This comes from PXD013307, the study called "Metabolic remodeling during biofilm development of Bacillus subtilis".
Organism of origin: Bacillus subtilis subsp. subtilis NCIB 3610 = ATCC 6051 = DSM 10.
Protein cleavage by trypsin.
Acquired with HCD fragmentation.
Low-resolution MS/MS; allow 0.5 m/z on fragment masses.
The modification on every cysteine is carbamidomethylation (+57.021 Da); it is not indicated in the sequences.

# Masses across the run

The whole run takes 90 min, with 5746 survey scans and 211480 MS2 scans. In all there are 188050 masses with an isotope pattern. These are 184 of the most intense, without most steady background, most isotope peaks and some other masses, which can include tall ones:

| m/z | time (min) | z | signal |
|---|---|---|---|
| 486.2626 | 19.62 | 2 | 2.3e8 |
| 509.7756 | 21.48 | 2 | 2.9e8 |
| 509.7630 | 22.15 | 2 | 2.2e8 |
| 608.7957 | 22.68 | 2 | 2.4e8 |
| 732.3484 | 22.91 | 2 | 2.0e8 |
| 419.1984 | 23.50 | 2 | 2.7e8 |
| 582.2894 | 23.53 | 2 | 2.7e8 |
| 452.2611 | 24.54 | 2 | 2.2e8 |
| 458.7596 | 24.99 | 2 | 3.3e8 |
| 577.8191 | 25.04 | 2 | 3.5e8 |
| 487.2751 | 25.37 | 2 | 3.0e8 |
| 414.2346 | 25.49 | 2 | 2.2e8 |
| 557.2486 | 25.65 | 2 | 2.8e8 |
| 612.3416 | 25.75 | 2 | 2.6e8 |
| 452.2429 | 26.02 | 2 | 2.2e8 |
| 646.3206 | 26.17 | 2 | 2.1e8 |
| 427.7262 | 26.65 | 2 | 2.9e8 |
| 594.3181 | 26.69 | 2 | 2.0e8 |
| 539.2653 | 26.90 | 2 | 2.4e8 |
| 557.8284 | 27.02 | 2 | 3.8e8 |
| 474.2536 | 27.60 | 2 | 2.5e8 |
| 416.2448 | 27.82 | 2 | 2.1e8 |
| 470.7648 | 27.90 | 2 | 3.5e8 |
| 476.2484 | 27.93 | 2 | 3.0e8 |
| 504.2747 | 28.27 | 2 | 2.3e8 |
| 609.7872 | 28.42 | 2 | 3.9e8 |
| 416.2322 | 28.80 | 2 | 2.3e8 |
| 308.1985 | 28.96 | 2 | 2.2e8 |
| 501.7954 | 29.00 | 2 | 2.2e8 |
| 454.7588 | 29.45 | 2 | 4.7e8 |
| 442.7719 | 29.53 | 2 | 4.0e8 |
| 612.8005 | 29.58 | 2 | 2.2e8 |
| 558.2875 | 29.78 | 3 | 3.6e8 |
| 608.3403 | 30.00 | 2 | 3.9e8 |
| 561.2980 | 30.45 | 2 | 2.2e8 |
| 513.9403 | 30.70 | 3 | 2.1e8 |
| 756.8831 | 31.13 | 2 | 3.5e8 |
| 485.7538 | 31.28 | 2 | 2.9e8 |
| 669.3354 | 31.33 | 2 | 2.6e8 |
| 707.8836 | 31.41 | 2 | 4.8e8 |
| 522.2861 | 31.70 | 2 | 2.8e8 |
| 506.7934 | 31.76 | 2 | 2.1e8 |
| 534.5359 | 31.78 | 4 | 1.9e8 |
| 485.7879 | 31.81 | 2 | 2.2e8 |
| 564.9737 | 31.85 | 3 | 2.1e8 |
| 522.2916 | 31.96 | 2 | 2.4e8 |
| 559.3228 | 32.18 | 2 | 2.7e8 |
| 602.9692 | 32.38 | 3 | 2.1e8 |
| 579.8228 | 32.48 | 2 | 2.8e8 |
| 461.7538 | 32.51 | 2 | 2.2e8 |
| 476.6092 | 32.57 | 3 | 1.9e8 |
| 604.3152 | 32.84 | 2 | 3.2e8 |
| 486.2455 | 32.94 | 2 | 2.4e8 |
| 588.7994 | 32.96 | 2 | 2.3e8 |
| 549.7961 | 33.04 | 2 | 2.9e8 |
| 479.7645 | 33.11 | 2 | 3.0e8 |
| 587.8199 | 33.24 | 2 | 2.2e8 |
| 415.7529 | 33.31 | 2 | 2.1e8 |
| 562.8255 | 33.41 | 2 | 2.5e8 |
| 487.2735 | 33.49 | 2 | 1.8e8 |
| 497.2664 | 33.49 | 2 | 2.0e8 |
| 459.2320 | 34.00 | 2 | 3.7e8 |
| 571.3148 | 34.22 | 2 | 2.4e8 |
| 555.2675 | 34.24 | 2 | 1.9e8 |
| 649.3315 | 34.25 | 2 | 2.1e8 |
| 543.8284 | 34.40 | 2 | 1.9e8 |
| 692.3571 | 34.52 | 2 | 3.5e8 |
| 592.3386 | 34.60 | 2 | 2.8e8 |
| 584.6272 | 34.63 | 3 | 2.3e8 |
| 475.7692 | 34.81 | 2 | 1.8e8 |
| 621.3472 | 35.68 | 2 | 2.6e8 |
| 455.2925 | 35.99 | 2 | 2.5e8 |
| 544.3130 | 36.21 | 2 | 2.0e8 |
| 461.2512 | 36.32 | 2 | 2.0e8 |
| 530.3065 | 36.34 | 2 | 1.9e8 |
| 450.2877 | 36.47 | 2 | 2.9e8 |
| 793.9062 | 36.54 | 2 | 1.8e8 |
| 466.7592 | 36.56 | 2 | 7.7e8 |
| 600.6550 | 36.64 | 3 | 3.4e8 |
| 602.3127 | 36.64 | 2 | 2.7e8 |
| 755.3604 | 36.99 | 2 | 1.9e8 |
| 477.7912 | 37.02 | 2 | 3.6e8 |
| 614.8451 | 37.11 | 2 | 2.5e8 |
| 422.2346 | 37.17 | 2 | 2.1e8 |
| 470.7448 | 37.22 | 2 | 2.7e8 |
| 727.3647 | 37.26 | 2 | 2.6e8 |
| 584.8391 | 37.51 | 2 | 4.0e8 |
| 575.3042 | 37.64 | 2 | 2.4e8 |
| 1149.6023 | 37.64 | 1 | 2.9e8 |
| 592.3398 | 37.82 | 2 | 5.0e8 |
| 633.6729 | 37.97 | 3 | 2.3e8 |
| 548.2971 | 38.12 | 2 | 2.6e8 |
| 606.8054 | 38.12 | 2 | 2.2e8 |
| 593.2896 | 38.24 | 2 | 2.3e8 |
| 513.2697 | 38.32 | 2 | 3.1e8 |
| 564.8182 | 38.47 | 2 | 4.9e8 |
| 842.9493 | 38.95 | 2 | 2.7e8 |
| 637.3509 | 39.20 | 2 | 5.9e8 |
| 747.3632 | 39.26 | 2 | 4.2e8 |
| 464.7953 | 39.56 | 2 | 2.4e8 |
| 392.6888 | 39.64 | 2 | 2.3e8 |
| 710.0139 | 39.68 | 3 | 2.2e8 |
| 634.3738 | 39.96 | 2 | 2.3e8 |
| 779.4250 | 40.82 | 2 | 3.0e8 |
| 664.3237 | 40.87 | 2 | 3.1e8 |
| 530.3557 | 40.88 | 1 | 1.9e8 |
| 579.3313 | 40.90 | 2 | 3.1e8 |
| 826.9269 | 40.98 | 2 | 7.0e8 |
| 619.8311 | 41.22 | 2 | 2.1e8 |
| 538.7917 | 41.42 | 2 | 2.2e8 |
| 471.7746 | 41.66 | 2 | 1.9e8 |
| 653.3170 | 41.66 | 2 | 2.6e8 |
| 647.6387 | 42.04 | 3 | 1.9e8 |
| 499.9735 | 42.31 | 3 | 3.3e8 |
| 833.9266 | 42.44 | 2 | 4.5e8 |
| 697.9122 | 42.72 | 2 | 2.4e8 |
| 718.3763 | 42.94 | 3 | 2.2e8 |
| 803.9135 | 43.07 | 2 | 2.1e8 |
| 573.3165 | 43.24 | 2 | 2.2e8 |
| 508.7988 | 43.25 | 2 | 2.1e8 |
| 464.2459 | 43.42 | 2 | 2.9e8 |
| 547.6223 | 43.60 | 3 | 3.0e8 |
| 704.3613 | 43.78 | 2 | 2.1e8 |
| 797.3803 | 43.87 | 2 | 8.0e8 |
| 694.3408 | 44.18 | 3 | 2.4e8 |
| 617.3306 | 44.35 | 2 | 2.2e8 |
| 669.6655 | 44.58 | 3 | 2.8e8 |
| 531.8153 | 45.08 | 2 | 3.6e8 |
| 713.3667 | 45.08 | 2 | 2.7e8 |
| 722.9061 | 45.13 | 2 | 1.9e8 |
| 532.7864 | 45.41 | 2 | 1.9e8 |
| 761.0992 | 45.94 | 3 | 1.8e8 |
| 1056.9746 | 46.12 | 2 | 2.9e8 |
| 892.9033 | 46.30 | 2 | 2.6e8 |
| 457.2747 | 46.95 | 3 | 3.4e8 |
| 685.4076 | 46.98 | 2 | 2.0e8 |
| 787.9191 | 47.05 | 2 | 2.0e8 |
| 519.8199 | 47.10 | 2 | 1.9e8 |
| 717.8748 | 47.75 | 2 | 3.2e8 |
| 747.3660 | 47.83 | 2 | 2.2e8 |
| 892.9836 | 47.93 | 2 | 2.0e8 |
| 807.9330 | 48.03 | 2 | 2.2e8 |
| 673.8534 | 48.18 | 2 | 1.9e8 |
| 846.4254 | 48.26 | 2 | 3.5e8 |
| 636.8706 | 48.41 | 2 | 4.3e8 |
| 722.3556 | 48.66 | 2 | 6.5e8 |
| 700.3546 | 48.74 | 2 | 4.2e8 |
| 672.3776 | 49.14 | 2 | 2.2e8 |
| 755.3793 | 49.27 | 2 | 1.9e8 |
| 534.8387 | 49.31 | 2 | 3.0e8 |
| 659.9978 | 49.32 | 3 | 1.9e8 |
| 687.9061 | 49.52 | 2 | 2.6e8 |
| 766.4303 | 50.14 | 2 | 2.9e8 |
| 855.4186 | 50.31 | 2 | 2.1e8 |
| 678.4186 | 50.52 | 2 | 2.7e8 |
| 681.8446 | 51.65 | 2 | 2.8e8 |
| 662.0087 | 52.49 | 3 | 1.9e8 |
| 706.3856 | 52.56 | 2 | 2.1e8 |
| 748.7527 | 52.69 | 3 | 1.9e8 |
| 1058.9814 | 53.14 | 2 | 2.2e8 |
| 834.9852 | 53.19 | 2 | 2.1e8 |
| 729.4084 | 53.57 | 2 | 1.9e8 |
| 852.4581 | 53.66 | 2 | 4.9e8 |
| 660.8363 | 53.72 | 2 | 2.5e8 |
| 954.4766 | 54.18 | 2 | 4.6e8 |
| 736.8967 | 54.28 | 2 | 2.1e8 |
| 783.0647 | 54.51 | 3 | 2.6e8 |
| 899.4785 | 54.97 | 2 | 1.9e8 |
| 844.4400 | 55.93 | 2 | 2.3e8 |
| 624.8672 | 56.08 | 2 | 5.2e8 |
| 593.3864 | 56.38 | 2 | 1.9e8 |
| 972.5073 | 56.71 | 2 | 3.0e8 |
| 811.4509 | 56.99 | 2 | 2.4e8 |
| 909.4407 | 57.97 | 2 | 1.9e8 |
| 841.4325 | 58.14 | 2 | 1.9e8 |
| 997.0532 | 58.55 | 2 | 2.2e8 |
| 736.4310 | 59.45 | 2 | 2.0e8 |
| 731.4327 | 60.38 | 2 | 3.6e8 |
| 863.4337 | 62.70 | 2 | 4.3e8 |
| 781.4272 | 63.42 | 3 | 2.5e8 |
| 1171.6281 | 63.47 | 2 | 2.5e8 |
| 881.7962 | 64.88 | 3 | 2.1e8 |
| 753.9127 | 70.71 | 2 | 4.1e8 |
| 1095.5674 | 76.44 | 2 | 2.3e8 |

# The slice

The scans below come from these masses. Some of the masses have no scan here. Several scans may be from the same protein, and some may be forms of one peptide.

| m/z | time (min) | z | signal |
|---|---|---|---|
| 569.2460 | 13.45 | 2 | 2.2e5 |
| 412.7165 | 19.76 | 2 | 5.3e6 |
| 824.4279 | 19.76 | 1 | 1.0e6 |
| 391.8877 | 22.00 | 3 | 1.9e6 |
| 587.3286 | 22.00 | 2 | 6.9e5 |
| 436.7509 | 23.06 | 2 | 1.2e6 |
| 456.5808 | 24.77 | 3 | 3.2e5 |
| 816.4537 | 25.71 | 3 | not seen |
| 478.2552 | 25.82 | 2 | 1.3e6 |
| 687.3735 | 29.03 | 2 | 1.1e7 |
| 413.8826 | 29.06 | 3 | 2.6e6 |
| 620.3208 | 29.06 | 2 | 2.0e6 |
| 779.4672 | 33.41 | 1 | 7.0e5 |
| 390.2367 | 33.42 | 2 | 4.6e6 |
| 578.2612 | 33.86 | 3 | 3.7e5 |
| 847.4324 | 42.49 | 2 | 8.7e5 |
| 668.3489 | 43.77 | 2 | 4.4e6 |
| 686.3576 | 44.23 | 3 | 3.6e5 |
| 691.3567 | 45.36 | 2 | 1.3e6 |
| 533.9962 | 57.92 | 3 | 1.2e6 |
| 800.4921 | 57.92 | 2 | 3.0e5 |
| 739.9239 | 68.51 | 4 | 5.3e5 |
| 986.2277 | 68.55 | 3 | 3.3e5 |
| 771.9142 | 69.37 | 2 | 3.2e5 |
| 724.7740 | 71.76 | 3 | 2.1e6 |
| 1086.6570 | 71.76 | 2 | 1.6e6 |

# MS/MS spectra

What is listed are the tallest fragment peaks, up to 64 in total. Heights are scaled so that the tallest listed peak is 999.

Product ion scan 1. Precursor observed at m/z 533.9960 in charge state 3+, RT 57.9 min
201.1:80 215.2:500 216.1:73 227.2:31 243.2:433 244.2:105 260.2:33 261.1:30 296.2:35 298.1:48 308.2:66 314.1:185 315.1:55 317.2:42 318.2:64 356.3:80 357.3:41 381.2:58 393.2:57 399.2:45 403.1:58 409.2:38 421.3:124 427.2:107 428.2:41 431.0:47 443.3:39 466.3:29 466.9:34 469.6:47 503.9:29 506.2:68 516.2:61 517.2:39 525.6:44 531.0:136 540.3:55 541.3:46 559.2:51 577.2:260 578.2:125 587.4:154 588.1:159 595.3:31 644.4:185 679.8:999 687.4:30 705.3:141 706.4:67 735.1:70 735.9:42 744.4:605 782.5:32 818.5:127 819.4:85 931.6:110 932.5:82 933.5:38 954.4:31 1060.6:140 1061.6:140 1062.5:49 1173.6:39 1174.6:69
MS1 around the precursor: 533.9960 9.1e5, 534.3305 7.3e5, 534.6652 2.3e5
Sequence: IEALIELLKPYGIK
Certainty: 0.99
Peaks accounted for: [(679.8, "y12²⁺"), (744.4, "y13²⁺"), (215.2, "a2"), (243.2, "b2"), (577.2, "y5"), (314.1, "b3"), (644.4, "y11²⁺"), (587.4, "y10²⁺"), (705.3, "y6"), (1060.6, "y9"), (531.0, "y9²⁺"), (818.5, "y7"), (578.2, "y5 M+1"), (931.6, "y8"), (427.2, "b4"), (819.4, "y7 M+1"), (932.5, "y8 M+1"), (706.4, "y6 M+1"), (540.3, "b5"), (399.2, "a4"), (317.2, "y3"), (428.2, "b4 M+1"), (1173.6, "y10"), (409.2, "b4-H2O"), (296.2, "b3-H2O"), (260.2, "y2"), (782.5, "b7"), (687.4, "y6-H2O"), (466.3, "y8²⁺")]

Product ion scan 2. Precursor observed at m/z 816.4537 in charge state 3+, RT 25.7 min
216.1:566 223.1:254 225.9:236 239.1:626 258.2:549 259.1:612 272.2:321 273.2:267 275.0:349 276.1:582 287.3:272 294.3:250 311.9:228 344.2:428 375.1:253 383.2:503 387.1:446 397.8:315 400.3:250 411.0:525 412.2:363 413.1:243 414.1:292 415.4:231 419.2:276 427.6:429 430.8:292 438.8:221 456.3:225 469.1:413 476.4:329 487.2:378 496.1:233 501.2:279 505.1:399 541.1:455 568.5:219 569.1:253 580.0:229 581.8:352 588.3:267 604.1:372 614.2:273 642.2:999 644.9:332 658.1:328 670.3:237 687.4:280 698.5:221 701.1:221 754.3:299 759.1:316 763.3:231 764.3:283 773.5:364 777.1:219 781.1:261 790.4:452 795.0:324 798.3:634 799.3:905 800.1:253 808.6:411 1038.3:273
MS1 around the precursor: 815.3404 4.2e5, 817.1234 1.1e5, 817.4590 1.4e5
Sequence: no confident match

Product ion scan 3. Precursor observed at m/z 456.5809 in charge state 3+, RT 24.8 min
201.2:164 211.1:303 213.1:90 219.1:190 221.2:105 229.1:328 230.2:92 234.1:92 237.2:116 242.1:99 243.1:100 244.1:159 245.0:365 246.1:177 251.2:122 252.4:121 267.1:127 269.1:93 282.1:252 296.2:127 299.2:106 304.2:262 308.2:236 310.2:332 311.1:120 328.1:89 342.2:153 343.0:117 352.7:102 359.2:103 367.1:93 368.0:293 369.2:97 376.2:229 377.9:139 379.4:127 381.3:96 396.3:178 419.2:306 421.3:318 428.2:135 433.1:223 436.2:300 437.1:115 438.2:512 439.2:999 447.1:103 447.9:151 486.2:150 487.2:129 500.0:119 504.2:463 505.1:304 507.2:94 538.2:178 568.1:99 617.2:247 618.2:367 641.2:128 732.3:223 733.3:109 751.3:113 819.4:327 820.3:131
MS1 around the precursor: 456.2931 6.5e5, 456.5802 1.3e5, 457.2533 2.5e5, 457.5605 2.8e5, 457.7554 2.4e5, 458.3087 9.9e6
Sequence: KAVHLSDLAEER
Certainty: 0.99
Peaks accounted for: [(504.2, "y4"), (819.4, "y7"), (436.2, "b4"), (304.2, "y2"), (282.1, "b3-NH3"), (617.2, "y5"), (376.2, "b7²⁺"), (732.3, "y6"), (433.1, "y3"), (486.2, "y4-H2O"), (820.3, "y7 M+1"), (437.1, "b4 M+1"), (751.3, "b7"), (733.3, "y6 M+1"), (367.1, "y6²⁺ or b7-H2O²⁺")]

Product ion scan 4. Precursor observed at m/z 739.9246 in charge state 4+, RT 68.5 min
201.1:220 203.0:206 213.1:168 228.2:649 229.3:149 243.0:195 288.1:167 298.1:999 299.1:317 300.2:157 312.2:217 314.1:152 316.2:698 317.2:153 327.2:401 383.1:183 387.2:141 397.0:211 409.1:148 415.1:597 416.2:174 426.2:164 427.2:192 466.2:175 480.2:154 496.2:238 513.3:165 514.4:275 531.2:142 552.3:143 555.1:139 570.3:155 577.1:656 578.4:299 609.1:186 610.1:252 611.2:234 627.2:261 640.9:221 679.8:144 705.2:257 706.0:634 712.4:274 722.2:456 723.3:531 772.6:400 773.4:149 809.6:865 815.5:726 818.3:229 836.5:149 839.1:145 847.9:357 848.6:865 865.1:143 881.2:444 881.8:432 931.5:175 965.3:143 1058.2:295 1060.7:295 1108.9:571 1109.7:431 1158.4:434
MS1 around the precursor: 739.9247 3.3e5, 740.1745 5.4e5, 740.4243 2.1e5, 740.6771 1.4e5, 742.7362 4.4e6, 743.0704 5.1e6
Relative to scan 1, the neutral mass is about 1356.70 Da heavier. The peaks in common include that scan's y7, y8 and y9.
Sequence: DSIVVQVTGESNKIEALIELLKPYGIK
Certainty: 0.99
Peaks accounted for: [(298.1, "b3-H2O"), (848.6, "y23³⁺"), (815.5, "y22³⁺"), (316.2, "b3"), (577.1, "y5 or y15³⁺"), (706.0, "y19³⁺"), (415.1, "b4"), (1108.9, "y20²⁺"), (881.2, "b24³⁺ or y24³⁺"), (1158.4, "y21²⁺"), (772.6, "y21³⁺"), (1060.7, "y9"), (1058.2, "y19²⁺"), (514.4, "b5"), (818.3, "y7"), (203.0, "b2"), (931.5, "y8"), (416.2, "b4 M+1"), (288.1, "a3"), (480.2, "y4"), (679.8, "b13²⁺ or y12²⁺"), (965.3, "y17²⁺")]

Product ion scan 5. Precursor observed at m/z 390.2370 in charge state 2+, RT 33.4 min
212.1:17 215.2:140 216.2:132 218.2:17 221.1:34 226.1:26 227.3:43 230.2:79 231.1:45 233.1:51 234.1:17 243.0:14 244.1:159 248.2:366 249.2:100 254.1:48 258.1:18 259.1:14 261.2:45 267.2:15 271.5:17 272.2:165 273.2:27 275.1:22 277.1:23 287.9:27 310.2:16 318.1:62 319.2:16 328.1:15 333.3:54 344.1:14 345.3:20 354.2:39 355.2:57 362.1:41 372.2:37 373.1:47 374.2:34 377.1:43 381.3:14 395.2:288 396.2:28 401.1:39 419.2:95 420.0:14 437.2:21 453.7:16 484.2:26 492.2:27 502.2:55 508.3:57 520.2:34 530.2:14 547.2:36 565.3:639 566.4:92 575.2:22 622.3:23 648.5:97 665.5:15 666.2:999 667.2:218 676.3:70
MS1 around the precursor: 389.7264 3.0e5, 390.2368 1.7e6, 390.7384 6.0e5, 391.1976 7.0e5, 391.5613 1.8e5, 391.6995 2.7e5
Sequence: ITGLFTK
Certainty: 0.99
Peaks accounted for: [(666.2, "y6"), (565.3, "y5"), (248.2, "y2"), (395.2, "y3"), (667.2, "y6 M+1"), (272.2, "b3"), (244.1, "a3"), (215.2, "b2"), (648.5, "y6-H2O"), (566.4, "y5 M+1"), (230.2, "y2-H2O"), (508.3, "y4"), (254.1, "b3-H2O"), (377.1, "y3-H2O"), (396.2, "y3 M+1")]

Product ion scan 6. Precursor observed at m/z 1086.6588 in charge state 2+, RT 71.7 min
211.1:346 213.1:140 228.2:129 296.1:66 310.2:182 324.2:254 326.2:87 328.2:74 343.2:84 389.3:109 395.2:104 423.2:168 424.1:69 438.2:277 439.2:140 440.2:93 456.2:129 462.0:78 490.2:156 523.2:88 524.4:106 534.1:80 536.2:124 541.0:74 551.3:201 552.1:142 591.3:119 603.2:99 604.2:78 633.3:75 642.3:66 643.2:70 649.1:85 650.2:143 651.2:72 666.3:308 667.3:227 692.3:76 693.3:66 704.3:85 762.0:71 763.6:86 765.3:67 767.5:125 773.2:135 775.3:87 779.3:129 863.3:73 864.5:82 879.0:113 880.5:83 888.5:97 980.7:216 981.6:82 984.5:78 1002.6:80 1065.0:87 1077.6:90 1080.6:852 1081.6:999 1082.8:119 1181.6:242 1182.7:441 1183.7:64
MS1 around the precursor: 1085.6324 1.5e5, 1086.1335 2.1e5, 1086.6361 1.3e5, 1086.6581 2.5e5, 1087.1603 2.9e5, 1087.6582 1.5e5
Sequence: VIPILNLDITPPIGLLTNQK
Certainty: 0.99
Peaks accounted for: [(1080.6, "y10"), (1181.6, "y11"), (980.7, "y18²⁺"), (310.2, "b3"), (423.2, "b4"), (490.2, "y4"), (650.2, "b6"), (213.1, "b2"), (536.2, "b5"), (591.3, "y11²⁺"), (395.2, "a4"), (603.2, "y5"), (1077.6, "parent-H2O²⁺"), (763.6, "b7"), (633.3, "b6-NH3"), (541.0, "y10²⁺"), (651.2, "b6 M+1"), (762.0, "y14²⁺")]

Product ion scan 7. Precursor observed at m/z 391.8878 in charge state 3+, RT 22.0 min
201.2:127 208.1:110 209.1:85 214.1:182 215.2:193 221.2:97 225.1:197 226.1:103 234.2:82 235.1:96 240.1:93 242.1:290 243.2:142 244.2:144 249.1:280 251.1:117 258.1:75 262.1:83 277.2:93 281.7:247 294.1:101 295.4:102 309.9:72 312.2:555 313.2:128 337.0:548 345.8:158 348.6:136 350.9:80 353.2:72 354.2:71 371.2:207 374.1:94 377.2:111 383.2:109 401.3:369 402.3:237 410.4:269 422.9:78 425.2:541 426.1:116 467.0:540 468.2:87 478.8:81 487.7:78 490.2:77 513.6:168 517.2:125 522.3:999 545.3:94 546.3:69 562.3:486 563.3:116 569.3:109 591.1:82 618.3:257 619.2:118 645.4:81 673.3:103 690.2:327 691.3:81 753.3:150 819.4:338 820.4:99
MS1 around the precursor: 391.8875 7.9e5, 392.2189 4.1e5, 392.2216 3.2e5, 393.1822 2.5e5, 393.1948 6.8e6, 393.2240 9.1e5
Sequence: LQIEQHLHR
Certainty: 0.99
Peaks accounted for: [(312.2, "y2"), (425.2, "y3"), (467.0, "y7²⁺"), (562.3, "y4"), (819.4, "y6"), (690.2, "y5"), (242.1, "b2"), (410.4, "y6²⁺"), (281.7, "y4²⁺"), (225.1, "b2-NH3"), (214.1, "a2"), (345.8, "y5²⁺"), (563.3, "y4 M+1"), (426.1, "y3 M+1"), (294.1, "y2-H2O"), (820.4, "y6 M+1"), (691.3, "y5 M+1"), (422.9, "b7-H2O²⁺")]

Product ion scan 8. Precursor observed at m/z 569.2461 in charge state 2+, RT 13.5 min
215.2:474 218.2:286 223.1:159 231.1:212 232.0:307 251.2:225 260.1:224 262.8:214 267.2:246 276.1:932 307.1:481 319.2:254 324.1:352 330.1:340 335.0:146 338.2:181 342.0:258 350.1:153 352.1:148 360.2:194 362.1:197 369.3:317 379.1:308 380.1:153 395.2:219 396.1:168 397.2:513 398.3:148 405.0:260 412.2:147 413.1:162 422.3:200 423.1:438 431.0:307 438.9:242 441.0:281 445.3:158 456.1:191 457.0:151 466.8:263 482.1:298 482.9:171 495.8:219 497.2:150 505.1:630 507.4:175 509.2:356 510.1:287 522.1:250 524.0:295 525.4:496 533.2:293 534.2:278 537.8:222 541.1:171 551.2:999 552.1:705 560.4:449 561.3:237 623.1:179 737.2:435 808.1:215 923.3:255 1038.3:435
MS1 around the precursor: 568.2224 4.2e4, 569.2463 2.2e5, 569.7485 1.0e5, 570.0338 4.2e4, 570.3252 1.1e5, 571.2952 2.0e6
Sequence: VDDANTCSQK
Certainty: 0.99
Peaks accounted for: [(215.2, "b2"), (560.4, "parent-H2O²⁺"), (1038.3, "y9"), (737.2, "y6"), (330.1, "b3"), (369.3, "y6²⁺"), (923.3, "y8"), (522.1, "y4"), (808.1, "y7"), (362.1, "y3"), (623.1, "y5"), (497.2, "b5-H2O")]

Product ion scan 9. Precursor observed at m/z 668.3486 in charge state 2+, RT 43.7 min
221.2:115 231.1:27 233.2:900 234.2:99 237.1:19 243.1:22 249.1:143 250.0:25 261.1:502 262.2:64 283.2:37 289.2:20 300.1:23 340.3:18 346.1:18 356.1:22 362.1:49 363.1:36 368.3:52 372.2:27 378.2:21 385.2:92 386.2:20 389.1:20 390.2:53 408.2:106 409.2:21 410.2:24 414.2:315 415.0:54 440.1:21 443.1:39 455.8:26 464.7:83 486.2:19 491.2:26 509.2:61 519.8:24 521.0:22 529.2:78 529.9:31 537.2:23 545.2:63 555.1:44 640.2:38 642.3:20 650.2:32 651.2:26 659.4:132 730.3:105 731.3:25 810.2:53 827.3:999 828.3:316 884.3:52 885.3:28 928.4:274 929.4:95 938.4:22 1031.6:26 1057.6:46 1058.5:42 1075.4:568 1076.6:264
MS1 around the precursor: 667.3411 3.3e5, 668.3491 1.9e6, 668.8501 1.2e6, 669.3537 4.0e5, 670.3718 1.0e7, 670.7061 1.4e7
Sequence: FIFTPANCPIR
Certainty: 0.99
Peaks accounted for: [(827.3, "y7"), (233.2, "a2"), (1075.4, "y9"), (261.1, "b2"), (828.3, "y7 M+1"), (414.2, "y7²⁺"), (928.4, "y8"), (1076.6, "y9 M+1"), (408.2, "b3"), (730.3, "y6"), (929.4, "y8 M+1"), (385.2, "y3"), (464.7, "y8²⁺"), (545.2, "y4"), (509.2, "b4"), (810.2, "y7-NH3"), (390.2, "b3-H2O"), (491.2, "b4-H2O"), (731.3, "y6 M+1"), (243.1, "b2-H2O"), (409.2, "b3 M+1"), (386.2, "y3 M+1")]

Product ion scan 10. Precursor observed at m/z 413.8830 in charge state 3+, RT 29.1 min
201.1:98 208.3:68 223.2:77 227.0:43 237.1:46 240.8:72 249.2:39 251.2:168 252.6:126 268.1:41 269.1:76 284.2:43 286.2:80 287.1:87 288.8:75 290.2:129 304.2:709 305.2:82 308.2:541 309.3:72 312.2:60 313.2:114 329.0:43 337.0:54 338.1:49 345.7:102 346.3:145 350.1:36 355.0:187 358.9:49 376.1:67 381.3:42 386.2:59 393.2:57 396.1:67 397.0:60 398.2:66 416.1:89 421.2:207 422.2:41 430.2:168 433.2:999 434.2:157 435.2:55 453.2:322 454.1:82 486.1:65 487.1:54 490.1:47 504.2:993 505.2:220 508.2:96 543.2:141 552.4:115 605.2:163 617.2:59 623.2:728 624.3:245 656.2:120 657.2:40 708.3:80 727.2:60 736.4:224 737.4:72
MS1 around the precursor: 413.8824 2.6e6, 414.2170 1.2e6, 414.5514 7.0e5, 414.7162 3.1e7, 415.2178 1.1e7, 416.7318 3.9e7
Compared with scan 3, this peptide measures about 128.09 Da lighter. Recurring here: scan 3's y2, y3, y4 and y5. Moved by the same mass, divided by the ion's charge: that scan's b4 to 308.2 (b3 here), b7 to 623.2 (b6 here), b7²⁺ to 312.2 (b6²⁺ here).
Sequence: AVHLSDLAEER
Certainty: 0.99
Peaks accounted for: [(433.2, "y3"), (504.2, "y4"), (623.2, "b6"), (304.2, "y2"), (308.2, "b3"), (624.3, "b6 M+1"), (736.4, "b7"), (505.2, "y4 M+1"), (421.2, "b4"), (434.2, "y3 M+1"), (290.2, "b3-H2O"), (252.6, "y4²⁺"), (508.2, "b5"), (416.1, "y3-NH3"), (287.1, "y2-NH3"), (286.2, "y2-H2O"), (737.4, "b7 M+1"), (312.2, "b6²⁺"), (617.2, "y5"), (422.2, "b4 M+1")]

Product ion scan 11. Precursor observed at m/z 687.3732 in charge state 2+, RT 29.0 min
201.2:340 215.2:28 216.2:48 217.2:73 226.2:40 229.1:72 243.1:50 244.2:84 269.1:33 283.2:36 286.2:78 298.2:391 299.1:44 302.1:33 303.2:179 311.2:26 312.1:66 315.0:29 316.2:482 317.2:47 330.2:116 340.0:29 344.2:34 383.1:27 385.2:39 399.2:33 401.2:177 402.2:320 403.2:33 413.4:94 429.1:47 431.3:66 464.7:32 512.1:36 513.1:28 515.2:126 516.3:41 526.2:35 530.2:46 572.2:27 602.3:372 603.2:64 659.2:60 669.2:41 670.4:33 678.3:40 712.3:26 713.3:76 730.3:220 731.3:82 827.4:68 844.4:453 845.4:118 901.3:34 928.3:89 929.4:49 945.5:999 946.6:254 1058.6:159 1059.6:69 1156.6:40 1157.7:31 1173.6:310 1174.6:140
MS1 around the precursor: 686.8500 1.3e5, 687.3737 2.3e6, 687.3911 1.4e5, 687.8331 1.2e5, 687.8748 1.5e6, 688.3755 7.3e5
Sequence: VTDITNQSIVQR
Certainty: 0.99
Peaks accounted for: [(945.5, "y8"), (316.2, "b3"), (844.4, "y7"), (298.2, "b3-H2O"), (602.3, "y5"), (201.2, "b2"), (402.2, "y3"), (1173.6, "y10"), (946.6, "y8 M+1"), (730.3, "y6"), (303.2, "y2"), (401.2, "a4"), (1058.6, "y9"), (1174.6, "y10 M+1"), (515.2, "y4"), (845.4, "y7 M+1"), (731.3, "y6 M+1"), (286.2, "y2-NH3"), (713.3, "y6-NH3"), (1059.6, "y9 M+1"), (827.4, "y7-NH3"), (603.2, "y5 M+1"), (429.1, "b4"), (530.2, "b5"), (516.3, "y4 M+1"), (1156.6, "y10-NH3"), (678.3, "parent-H2O²⁺"), (385.2, "y3-NH3"), (403.2, "y3 M+1"), (1157.7, "y10-NH3 M+1"), (712.3, "y6-H2O")]

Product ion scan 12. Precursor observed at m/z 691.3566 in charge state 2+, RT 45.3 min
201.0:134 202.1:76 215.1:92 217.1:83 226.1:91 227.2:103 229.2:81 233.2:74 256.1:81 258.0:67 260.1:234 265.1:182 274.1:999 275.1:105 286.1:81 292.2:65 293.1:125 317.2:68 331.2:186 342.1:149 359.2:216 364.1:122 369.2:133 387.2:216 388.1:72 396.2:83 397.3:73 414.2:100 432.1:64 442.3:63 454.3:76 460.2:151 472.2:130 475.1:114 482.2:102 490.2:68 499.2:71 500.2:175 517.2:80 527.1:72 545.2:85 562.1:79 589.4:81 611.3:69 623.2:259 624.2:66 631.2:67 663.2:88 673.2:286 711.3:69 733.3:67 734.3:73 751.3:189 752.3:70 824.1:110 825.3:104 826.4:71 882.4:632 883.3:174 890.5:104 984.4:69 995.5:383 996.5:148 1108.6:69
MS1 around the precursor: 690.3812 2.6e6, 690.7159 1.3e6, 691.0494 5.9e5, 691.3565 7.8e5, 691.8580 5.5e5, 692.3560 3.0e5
Sequence: TGDLLMQYEALK
Certainty: 0.99
Peaks accounted for: [(274.1, "b3"), (882.4, "y7"), (995.5, "y8"), (623.2, "y5"), (260.1, "y2"), (387.2, "b4"), (359.2, "a4"), (751.3, "y6"), (331.2, "y3"), (500.2, "b5"), (883.3, "y7 M+1"), (460.2, "y4"), (996.5, "y8 M+1"), (369.2, "b4-H2O"), (472.2, "a5"), (482.2, "b5-H2O"), (256.1, "b3-H2O"), (734.3, "y6-NH3"), (388.1, "b4 M+1"), (752.3, "y6 M+1"), (1108.6, "y9"), (631.2, "b6"), (733.3, "y6-H2O"), (624.2, "y5 M+1"), (442.3, "y4-H2O")]

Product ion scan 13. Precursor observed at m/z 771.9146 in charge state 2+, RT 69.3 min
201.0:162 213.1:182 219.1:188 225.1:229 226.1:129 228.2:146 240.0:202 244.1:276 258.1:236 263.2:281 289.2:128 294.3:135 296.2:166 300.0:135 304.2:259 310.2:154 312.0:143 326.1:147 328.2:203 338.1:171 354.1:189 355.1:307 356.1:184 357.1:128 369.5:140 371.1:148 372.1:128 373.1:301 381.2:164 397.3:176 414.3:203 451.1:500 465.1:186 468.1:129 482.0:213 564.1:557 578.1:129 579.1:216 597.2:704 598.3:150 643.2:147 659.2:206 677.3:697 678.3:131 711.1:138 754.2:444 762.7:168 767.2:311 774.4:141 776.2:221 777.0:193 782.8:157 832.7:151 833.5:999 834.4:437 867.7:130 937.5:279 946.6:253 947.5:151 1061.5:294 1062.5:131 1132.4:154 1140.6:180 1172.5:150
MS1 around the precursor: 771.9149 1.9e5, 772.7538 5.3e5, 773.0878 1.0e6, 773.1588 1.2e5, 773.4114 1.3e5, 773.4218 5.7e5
Sequence: (pyro)-QLEQDLGVLLFER
Certainty: 0.99
Peaks accounted for: [(833.5, "y7"), (597.2, "b5"), (677.3, "y5"), (564.1, "y4"), (451.1, "y3"), (834.4, "y7 M+1"), (767.2, "b7"), (1061.5, "y9"), (304.2, "y2"), (946.6, "y8"), (225.1, "b2"), (579.1, "b5-H2O"), (482.0, "b4"), (354.1, "b3"), (465.1, "b4-NH3"), (762.7, "parent-H2O²⁺"), (947.5, "y8 M+1"), (1172.5, "y10-NH3"), (598.3, "b5 M+1"), (326.1, "a3"), (678.3, "y5 M+1"), (1062.5, "y9 M+1")]

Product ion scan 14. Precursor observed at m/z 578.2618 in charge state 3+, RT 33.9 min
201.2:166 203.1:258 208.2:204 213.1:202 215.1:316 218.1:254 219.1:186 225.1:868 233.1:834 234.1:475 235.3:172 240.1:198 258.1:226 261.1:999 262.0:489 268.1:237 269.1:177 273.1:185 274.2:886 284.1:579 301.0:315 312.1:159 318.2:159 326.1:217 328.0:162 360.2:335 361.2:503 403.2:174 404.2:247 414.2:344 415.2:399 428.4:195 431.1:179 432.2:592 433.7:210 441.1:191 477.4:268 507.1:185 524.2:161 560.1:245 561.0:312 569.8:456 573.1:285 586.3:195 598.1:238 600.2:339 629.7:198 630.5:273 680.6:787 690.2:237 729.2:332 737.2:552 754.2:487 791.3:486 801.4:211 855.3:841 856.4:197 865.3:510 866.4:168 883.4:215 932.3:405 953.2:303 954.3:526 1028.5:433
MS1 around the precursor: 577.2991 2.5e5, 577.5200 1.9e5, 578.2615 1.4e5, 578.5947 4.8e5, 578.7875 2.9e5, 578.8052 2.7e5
Sequence: MELTSSMSHEYYVR
Certainty: 0.99
Peaks accounted for: [(261.1, "b2"), (274.2, "y2"), (233.1, "a2"), (680.6, "y11²⁺"), (737.2, "y12²⁺"), (600.2, "y4"), (729.2, "y5"), (953.2, "y7"), (477.4, "y7²⁺"), (801.4, "y13²⁺"), (629.7, "y10²⁺"), (586.3, "y9²⁺")]

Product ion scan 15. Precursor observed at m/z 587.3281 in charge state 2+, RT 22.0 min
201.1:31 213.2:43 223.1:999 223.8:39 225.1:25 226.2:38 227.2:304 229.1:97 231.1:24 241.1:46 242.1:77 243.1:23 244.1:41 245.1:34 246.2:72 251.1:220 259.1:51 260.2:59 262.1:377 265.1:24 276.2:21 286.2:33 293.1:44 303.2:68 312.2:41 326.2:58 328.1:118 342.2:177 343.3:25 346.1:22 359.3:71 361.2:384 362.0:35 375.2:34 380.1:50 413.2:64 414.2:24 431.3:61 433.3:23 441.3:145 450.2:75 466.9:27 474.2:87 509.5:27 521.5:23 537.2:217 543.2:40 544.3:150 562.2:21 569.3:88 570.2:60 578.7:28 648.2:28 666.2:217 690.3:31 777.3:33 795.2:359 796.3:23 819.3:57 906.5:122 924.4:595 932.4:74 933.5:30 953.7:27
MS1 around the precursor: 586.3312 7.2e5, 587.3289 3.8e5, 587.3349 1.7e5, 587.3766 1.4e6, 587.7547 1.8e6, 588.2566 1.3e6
The same neutral mass as scan 7, at another charge and at about the same time. Shared peaks include that scan's b2, y2, y4, y5 and y6.
Sequence: LQIEQHLHR
Certainty: 0.90
Peaks accounted for: [(544.3, "y4-H2O"), (242.1, "b2"), (932.4, "y7"), (819.3, "y6"), (312.2, "y2"), (690.3, "y5"), (933.5, "y7 M+1"), (225.1, "b2-NH3"), (562.2, "y4")]

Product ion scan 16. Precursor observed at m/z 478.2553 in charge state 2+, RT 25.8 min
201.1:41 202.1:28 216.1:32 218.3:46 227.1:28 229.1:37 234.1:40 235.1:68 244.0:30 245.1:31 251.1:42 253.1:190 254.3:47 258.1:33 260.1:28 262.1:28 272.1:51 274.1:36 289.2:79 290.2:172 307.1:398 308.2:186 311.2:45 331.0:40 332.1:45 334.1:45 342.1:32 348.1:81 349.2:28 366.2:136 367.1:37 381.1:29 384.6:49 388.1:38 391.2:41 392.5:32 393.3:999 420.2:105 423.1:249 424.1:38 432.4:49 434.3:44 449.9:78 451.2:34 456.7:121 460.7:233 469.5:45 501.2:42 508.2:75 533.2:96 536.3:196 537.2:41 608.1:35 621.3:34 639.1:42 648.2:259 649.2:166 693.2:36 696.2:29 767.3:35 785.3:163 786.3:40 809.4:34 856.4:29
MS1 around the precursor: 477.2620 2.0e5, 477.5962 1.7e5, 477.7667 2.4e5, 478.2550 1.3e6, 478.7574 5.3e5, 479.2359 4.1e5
Sequence: GLHDIICK
Certainty: 0.99
Peaks accounted for: [(393.3, "y6²⁺"), (307.1, "y2"), (648.2, "y5"), (423.1, "b4"), (536.3, "b5"), (290.2, "b3-H2O"), (785.3, "y6"), (420.2, "y3"), (533.2, "y4"), (537.2, "b5 M+1"), (786.3, "y6 M+1"), (424.1, "b4 M+1"), (767.3, "y6-H2O"), (809.4, "b7")]

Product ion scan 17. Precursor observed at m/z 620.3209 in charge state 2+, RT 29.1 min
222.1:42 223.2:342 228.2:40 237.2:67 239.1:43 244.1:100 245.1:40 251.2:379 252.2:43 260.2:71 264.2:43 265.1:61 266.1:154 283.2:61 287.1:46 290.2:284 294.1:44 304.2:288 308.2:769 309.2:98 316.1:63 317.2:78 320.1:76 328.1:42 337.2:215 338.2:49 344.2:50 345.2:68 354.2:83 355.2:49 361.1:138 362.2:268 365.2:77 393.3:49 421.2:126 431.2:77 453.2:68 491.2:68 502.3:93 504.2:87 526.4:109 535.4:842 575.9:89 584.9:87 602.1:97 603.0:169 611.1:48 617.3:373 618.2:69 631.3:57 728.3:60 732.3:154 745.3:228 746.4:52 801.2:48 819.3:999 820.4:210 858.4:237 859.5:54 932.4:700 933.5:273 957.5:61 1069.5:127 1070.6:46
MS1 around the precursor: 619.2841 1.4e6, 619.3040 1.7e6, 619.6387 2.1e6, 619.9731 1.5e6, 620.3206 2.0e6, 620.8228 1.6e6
Same neutral mass as scan 10, at another charge and at about the same time. Recurring here: scan 10's b3, b4, y2, y4 and y5.
Sequence: AVHLSDLAEER
Certainty: 0.99
Peaks accounted for: [(819.3, "y7"), (535.4, "y9²⁺"), (308.2, "b3"), (932.4, "y8"), (617.3, "y5"), (304.2, "y2"), (290.2, "b3-H2O"), (933.5, "y8 M+1"), (820.4, "y7 M+1"), (732.3, "y6"), (1069.5, "y9"), (421.2, "b4"), (526.4, "y9-H2O²⁺"), (575.9, "y10-H2O²⁺"), (504.2, "y4"), (584.9, "y10²⁺"), (618.2, "y5 M+1"), (393.3, "a4"), (1070.6, "y9 M+1"), (287.1, "y2-NH3")]

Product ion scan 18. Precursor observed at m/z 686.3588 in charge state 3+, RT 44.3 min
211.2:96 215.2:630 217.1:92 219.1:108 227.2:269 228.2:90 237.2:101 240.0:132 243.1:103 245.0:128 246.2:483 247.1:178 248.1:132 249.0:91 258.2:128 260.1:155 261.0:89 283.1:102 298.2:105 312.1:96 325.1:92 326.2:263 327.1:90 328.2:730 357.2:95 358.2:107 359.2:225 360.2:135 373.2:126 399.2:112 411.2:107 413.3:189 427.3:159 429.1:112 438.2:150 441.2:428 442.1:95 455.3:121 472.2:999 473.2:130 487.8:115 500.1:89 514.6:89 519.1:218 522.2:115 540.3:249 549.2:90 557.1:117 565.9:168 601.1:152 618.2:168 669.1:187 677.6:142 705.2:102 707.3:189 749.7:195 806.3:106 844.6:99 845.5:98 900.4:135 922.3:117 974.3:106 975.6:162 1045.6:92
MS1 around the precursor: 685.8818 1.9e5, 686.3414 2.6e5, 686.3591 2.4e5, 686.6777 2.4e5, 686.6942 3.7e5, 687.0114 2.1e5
Sequence: no reliable match

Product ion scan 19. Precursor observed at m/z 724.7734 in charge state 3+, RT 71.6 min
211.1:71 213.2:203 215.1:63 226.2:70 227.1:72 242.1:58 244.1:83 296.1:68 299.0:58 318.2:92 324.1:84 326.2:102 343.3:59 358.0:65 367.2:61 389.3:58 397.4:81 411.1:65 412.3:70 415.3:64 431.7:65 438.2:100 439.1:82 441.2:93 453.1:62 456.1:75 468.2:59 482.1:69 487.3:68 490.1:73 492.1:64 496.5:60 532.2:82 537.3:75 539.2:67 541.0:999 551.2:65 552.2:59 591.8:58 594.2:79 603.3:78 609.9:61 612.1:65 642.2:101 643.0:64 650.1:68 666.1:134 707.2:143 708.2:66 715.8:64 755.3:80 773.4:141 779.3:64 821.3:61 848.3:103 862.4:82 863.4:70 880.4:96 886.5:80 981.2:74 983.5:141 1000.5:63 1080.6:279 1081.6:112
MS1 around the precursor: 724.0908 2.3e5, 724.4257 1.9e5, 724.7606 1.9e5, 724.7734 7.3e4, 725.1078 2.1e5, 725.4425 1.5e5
Same neutral mass as scan 6, at another charge and at about the same time. The peaks in common include that scan's b2, y5, y10 and y10²⁺.
Sequence: VIPILNLDITPPIGLLTNQK
Certainty: 0.99
Peaks accounted for: [(541.0, "y10²⁺"), (1080.6, "y10"), (213.2, "b2"), (773.4, "y7"), (983.5, "y9"), (1081.6, "y10 M+1"), (886.5, "y8"), (603.3, "y5"), (389.3, "y3")]

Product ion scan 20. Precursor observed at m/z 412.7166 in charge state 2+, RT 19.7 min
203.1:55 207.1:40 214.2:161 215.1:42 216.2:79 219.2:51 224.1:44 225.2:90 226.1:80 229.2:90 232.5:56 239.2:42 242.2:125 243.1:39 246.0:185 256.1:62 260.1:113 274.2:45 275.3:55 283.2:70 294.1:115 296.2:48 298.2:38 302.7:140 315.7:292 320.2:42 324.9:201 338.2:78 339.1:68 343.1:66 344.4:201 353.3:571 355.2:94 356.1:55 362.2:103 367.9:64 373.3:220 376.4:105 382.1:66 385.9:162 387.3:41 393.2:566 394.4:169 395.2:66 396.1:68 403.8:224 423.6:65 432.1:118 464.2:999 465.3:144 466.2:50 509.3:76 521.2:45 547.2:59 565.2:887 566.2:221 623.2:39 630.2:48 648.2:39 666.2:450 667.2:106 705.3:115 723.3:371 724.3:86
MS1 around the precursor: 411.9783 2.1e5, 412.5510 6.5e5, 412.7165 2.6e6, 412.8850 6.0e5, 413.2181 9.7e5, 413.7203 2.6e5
Sequence: TGTTAFAR
Certainty: 0.99
Peaks accounted for: [(464.2, "y4"), (565.2, "y5"), (393.2, "y3"), (666.2, "y6"), (723.3, "y7"), (403.8, "parent-H2O²⁺"), (566.2, "y5 M+1"), (246.0, "y2"), (394.4, "y3 M+1"), (465.3, "y4 M+1"), (432.1, "b5"), (705.3, "y7-H2O"), (260.1, "b3"), (667.2, "y6 M+1"), (362.2, "y7²⁺"), (724.3, "y7 M+1"), (343.1, "b4-H2O"), (547.2, "y5-H2O"), (648.2, "y6-H2O")]

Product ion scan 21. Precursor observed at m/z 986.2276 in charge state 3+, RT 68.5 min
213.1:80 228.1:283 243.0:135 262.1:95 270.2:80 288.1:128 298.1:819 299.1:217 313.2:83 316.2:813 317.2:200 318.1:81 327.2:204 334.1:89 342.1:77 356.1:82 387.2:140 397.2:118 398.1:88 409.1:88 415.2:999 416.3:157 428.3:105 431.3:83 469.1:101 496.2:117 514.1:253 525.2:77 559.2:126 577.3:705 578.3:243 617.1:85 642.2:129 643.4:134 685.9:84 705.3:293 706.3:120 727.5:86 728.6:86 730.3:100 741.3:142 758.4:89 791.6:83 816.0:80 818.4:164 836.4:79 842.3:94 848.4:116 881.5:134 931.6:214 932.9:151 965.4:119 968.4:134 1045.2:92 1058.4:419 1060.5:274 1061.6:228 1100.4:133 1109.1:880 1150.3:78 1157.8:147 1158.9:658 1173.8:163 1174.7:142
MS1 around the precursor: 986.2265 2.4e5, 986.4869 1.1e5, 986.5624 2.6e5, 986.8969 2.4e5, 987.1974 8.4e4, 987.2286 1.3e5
Same neutral mass as scan 4, in a different charge state and at about the same time. Recurring here: scan 4's b4, b5, y7, y8, y9, y17²⁺, y19²⁺ and y23³⁺.
Sequence: DSIVVQVTGESNKIEALIELLKPYGIK
Certainty: 0.99
Peaks accounted for: [(415.2, "b4"), (298.1, "b3-H2O"), (316.2, "b3"), (577.3, "y5"), (1058.4, "y19²⁺"), (705.3, "y6"), (1060.5, "y9"), (514.1, "b5"), (578.3, "y5 M+1"), (1061.6, "y9 M+1"), (931.6, "y8"), (818.4, "y7"), (1173.8, "y10"), (416.3, "b4 M+1"), (741.3, "b7"), (1174.7, "y10 M+1"), (243.0, "y2-NH3"), (642.2, "b6"), (288.1, "a3"), (559.2, "y5-H2O"), (706.3, "y6 M+1"), (965.4, "y17²⁺"), (397.2, "b4-H2O"), (496.2, "b5-H2O or y13³⁺"), (848.4, "y23³⁺"), (842.3, "b8"), (836.4, "b16²⁺")]

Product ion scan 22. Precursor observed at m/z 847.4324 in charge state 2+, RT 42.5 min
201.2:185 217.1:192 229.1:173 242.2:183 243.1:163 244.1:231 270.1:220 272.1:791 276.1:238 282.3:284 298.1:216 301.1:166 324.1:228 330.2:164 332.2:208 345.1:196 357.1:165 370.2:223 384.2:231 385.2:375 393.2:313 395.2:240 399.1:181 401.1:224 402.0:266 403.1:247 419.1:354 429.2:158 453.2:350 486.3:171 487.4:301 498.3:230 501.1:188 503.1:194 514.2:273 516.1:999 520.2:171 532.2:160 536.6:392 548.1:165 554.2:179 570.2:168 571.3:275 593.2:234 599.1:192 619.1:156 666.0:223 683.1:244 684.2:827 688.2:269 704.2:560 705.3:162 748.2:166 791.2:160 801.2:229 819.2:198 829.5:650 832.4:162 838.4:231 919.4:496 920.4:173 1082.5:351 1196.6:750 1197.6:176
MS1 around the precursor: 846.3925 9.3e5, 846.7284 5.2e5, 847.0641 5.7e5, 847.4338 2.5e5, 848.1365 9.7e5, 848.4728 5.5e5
Sequence: AAEILNYSQPTISMR
Certainty: 0.99
Peaks accounted for: [(272.1, "b3"), (1196.6, "y10"), (704.2, "y6"), (919.4, "y8"), (385.2, "b4"), (1082.5, "y9"), (393.2, "y3"), (244.1, "a3"), (838.4, "parent-H2O²⁺"), (498.3, "b5"), (1197.6, "y10 M+1"), (920.4, "y8 M+1"), (357.1, "a4"), (705.3, "y6 M+1"), (832.4, "y7")]

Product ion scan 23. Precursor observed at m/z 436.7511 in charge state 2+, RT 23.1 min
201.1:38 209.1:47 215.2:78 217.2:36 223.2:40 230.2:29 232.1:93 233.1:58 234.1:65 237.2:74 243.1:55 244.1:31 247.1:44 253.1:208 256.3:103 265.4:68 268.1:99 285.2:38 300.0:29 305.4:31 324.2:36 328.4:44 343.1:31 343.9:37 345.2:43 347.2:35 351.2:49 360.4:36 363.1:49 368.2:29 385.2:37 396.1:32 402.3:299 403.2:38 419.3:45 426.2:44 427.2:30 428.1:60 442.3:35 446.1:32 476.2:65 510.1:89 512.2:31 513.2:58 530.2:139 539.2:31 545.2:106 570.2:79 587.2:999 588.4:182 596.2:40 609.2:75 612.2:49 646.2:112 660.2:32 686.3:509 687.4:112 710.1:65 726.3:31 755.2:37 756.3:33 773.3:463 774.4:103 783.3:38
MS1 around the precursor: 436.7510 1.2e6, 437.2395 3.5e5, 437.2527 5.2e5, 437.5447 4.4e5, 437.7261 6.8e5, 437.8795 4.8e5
Sequence: VSVGQGIGR
Certainty: 0.99
Peaks accounted for: [(587.2, "y6"), (686.3, "y7"), (773.3, "y8"), (402.3, "y4"), (588.4, "y6 M+1"), (530.2, "y5"), (687.4, "y7 M+1"), (774.4, "y8 M+1"), (268.1, "b3-H2O"), (232.1, "y2"), (510.1, "b6-H2O"), (570.2, "y6-NH3"), (513.2, "y5-NH3"), (345.2, "y3"), (403.2, "y4 M+1"), (343.1, "b4")]

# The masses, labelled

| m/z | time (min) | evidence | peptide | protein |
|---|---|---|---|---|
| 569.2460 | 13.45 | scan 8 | VDDANTCSQK | ytlI |
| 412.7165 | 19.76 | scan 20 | TGTTAFAR | ilvH |
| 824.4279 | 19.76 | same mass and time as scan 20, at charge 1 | TGTTAFAR | ilvH |
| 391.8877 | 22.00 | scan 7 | LQIEQHLHR | ytlI |
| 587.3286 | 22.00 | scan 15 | LQIEQHLHR | ytlI |
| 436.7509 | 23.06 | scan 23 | VSVGQGIGR | yxaI |
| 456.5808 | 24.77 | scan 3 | KAVHLSDLAEER | ytlI |
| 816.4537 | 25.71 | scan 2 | unknown | - |
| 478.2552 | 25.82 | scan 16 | GLHDIICK | yxaI |
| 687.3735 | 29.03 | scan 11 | VTDITNQSIVQR | ilvH |
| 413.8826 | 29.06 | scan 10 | AVHLSDLAEER | ytlI |
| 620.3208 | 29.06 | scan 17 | AVHLSDLAEER | ytlI |
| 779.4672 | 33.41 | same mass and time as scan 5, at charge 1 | ITGLFTK | ilvH |
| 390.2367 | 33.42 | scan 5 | ITGLFTK | ilvH |
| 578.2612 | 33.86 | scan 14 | MELTSSMSHEYYVR | ytlI |
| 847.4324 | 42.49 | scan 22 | AAEILNYSQPTISMR | ytlI |
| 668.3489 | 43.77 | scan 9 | FIFTPANCPIR | ytlI |
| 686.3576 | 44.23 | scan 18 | unknown | - |
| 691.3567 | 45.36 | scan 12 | TGDLLMQYEALK | ytlI |
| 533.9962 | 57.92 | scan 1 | IEALIELLKPYGIK | ilvH |
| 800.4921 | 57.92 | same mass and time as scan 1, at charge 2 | IEALIELLKPYGIK | ilvH |
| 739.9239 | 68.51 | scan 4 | DSIVVQVTGESNKIEALIELLKPYGIK | ilvH |
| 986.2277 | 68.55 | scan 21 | DSIVVQVTGESNKIEALIELLKPYGIK | ilvH |
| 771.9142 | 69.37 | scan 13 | (pyro)-QLEQDLGVLLFER | ytlI |
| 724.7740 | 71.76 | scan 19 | VIPILNLDITPPIGLLTNQK | ytlI |
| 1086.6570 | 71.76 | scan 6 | VIPILNLDITPPIGLLTNQK | ytlI |

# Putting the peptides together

- Scans 1, 4, 5, 11, 20 and 21: 5 peptides of Acetolactate synthase small subunit (ilvH, P37252). These scans cover residues 19-25, 74-85, 119-145 and 150-157 of its 172 residues.
- Scans 3, 6, 7, 8, 9, 10, 12, 13, 14, 15, 17, 19 and 22: 10 peptides of HTH-type transcriptional regulator YtlI (ytlI, O35038). These scans cover residues 21-35, 38-50, 67-78, 125-134, 178-209, 218-231 and 253-272 of its 308 residues.
- Scans 16 and 23: 2 peptides of Uncharacterized protein YxaI (yxaI, P42108). These scans cover residues 105-113 and 138-145 of its 151 residues.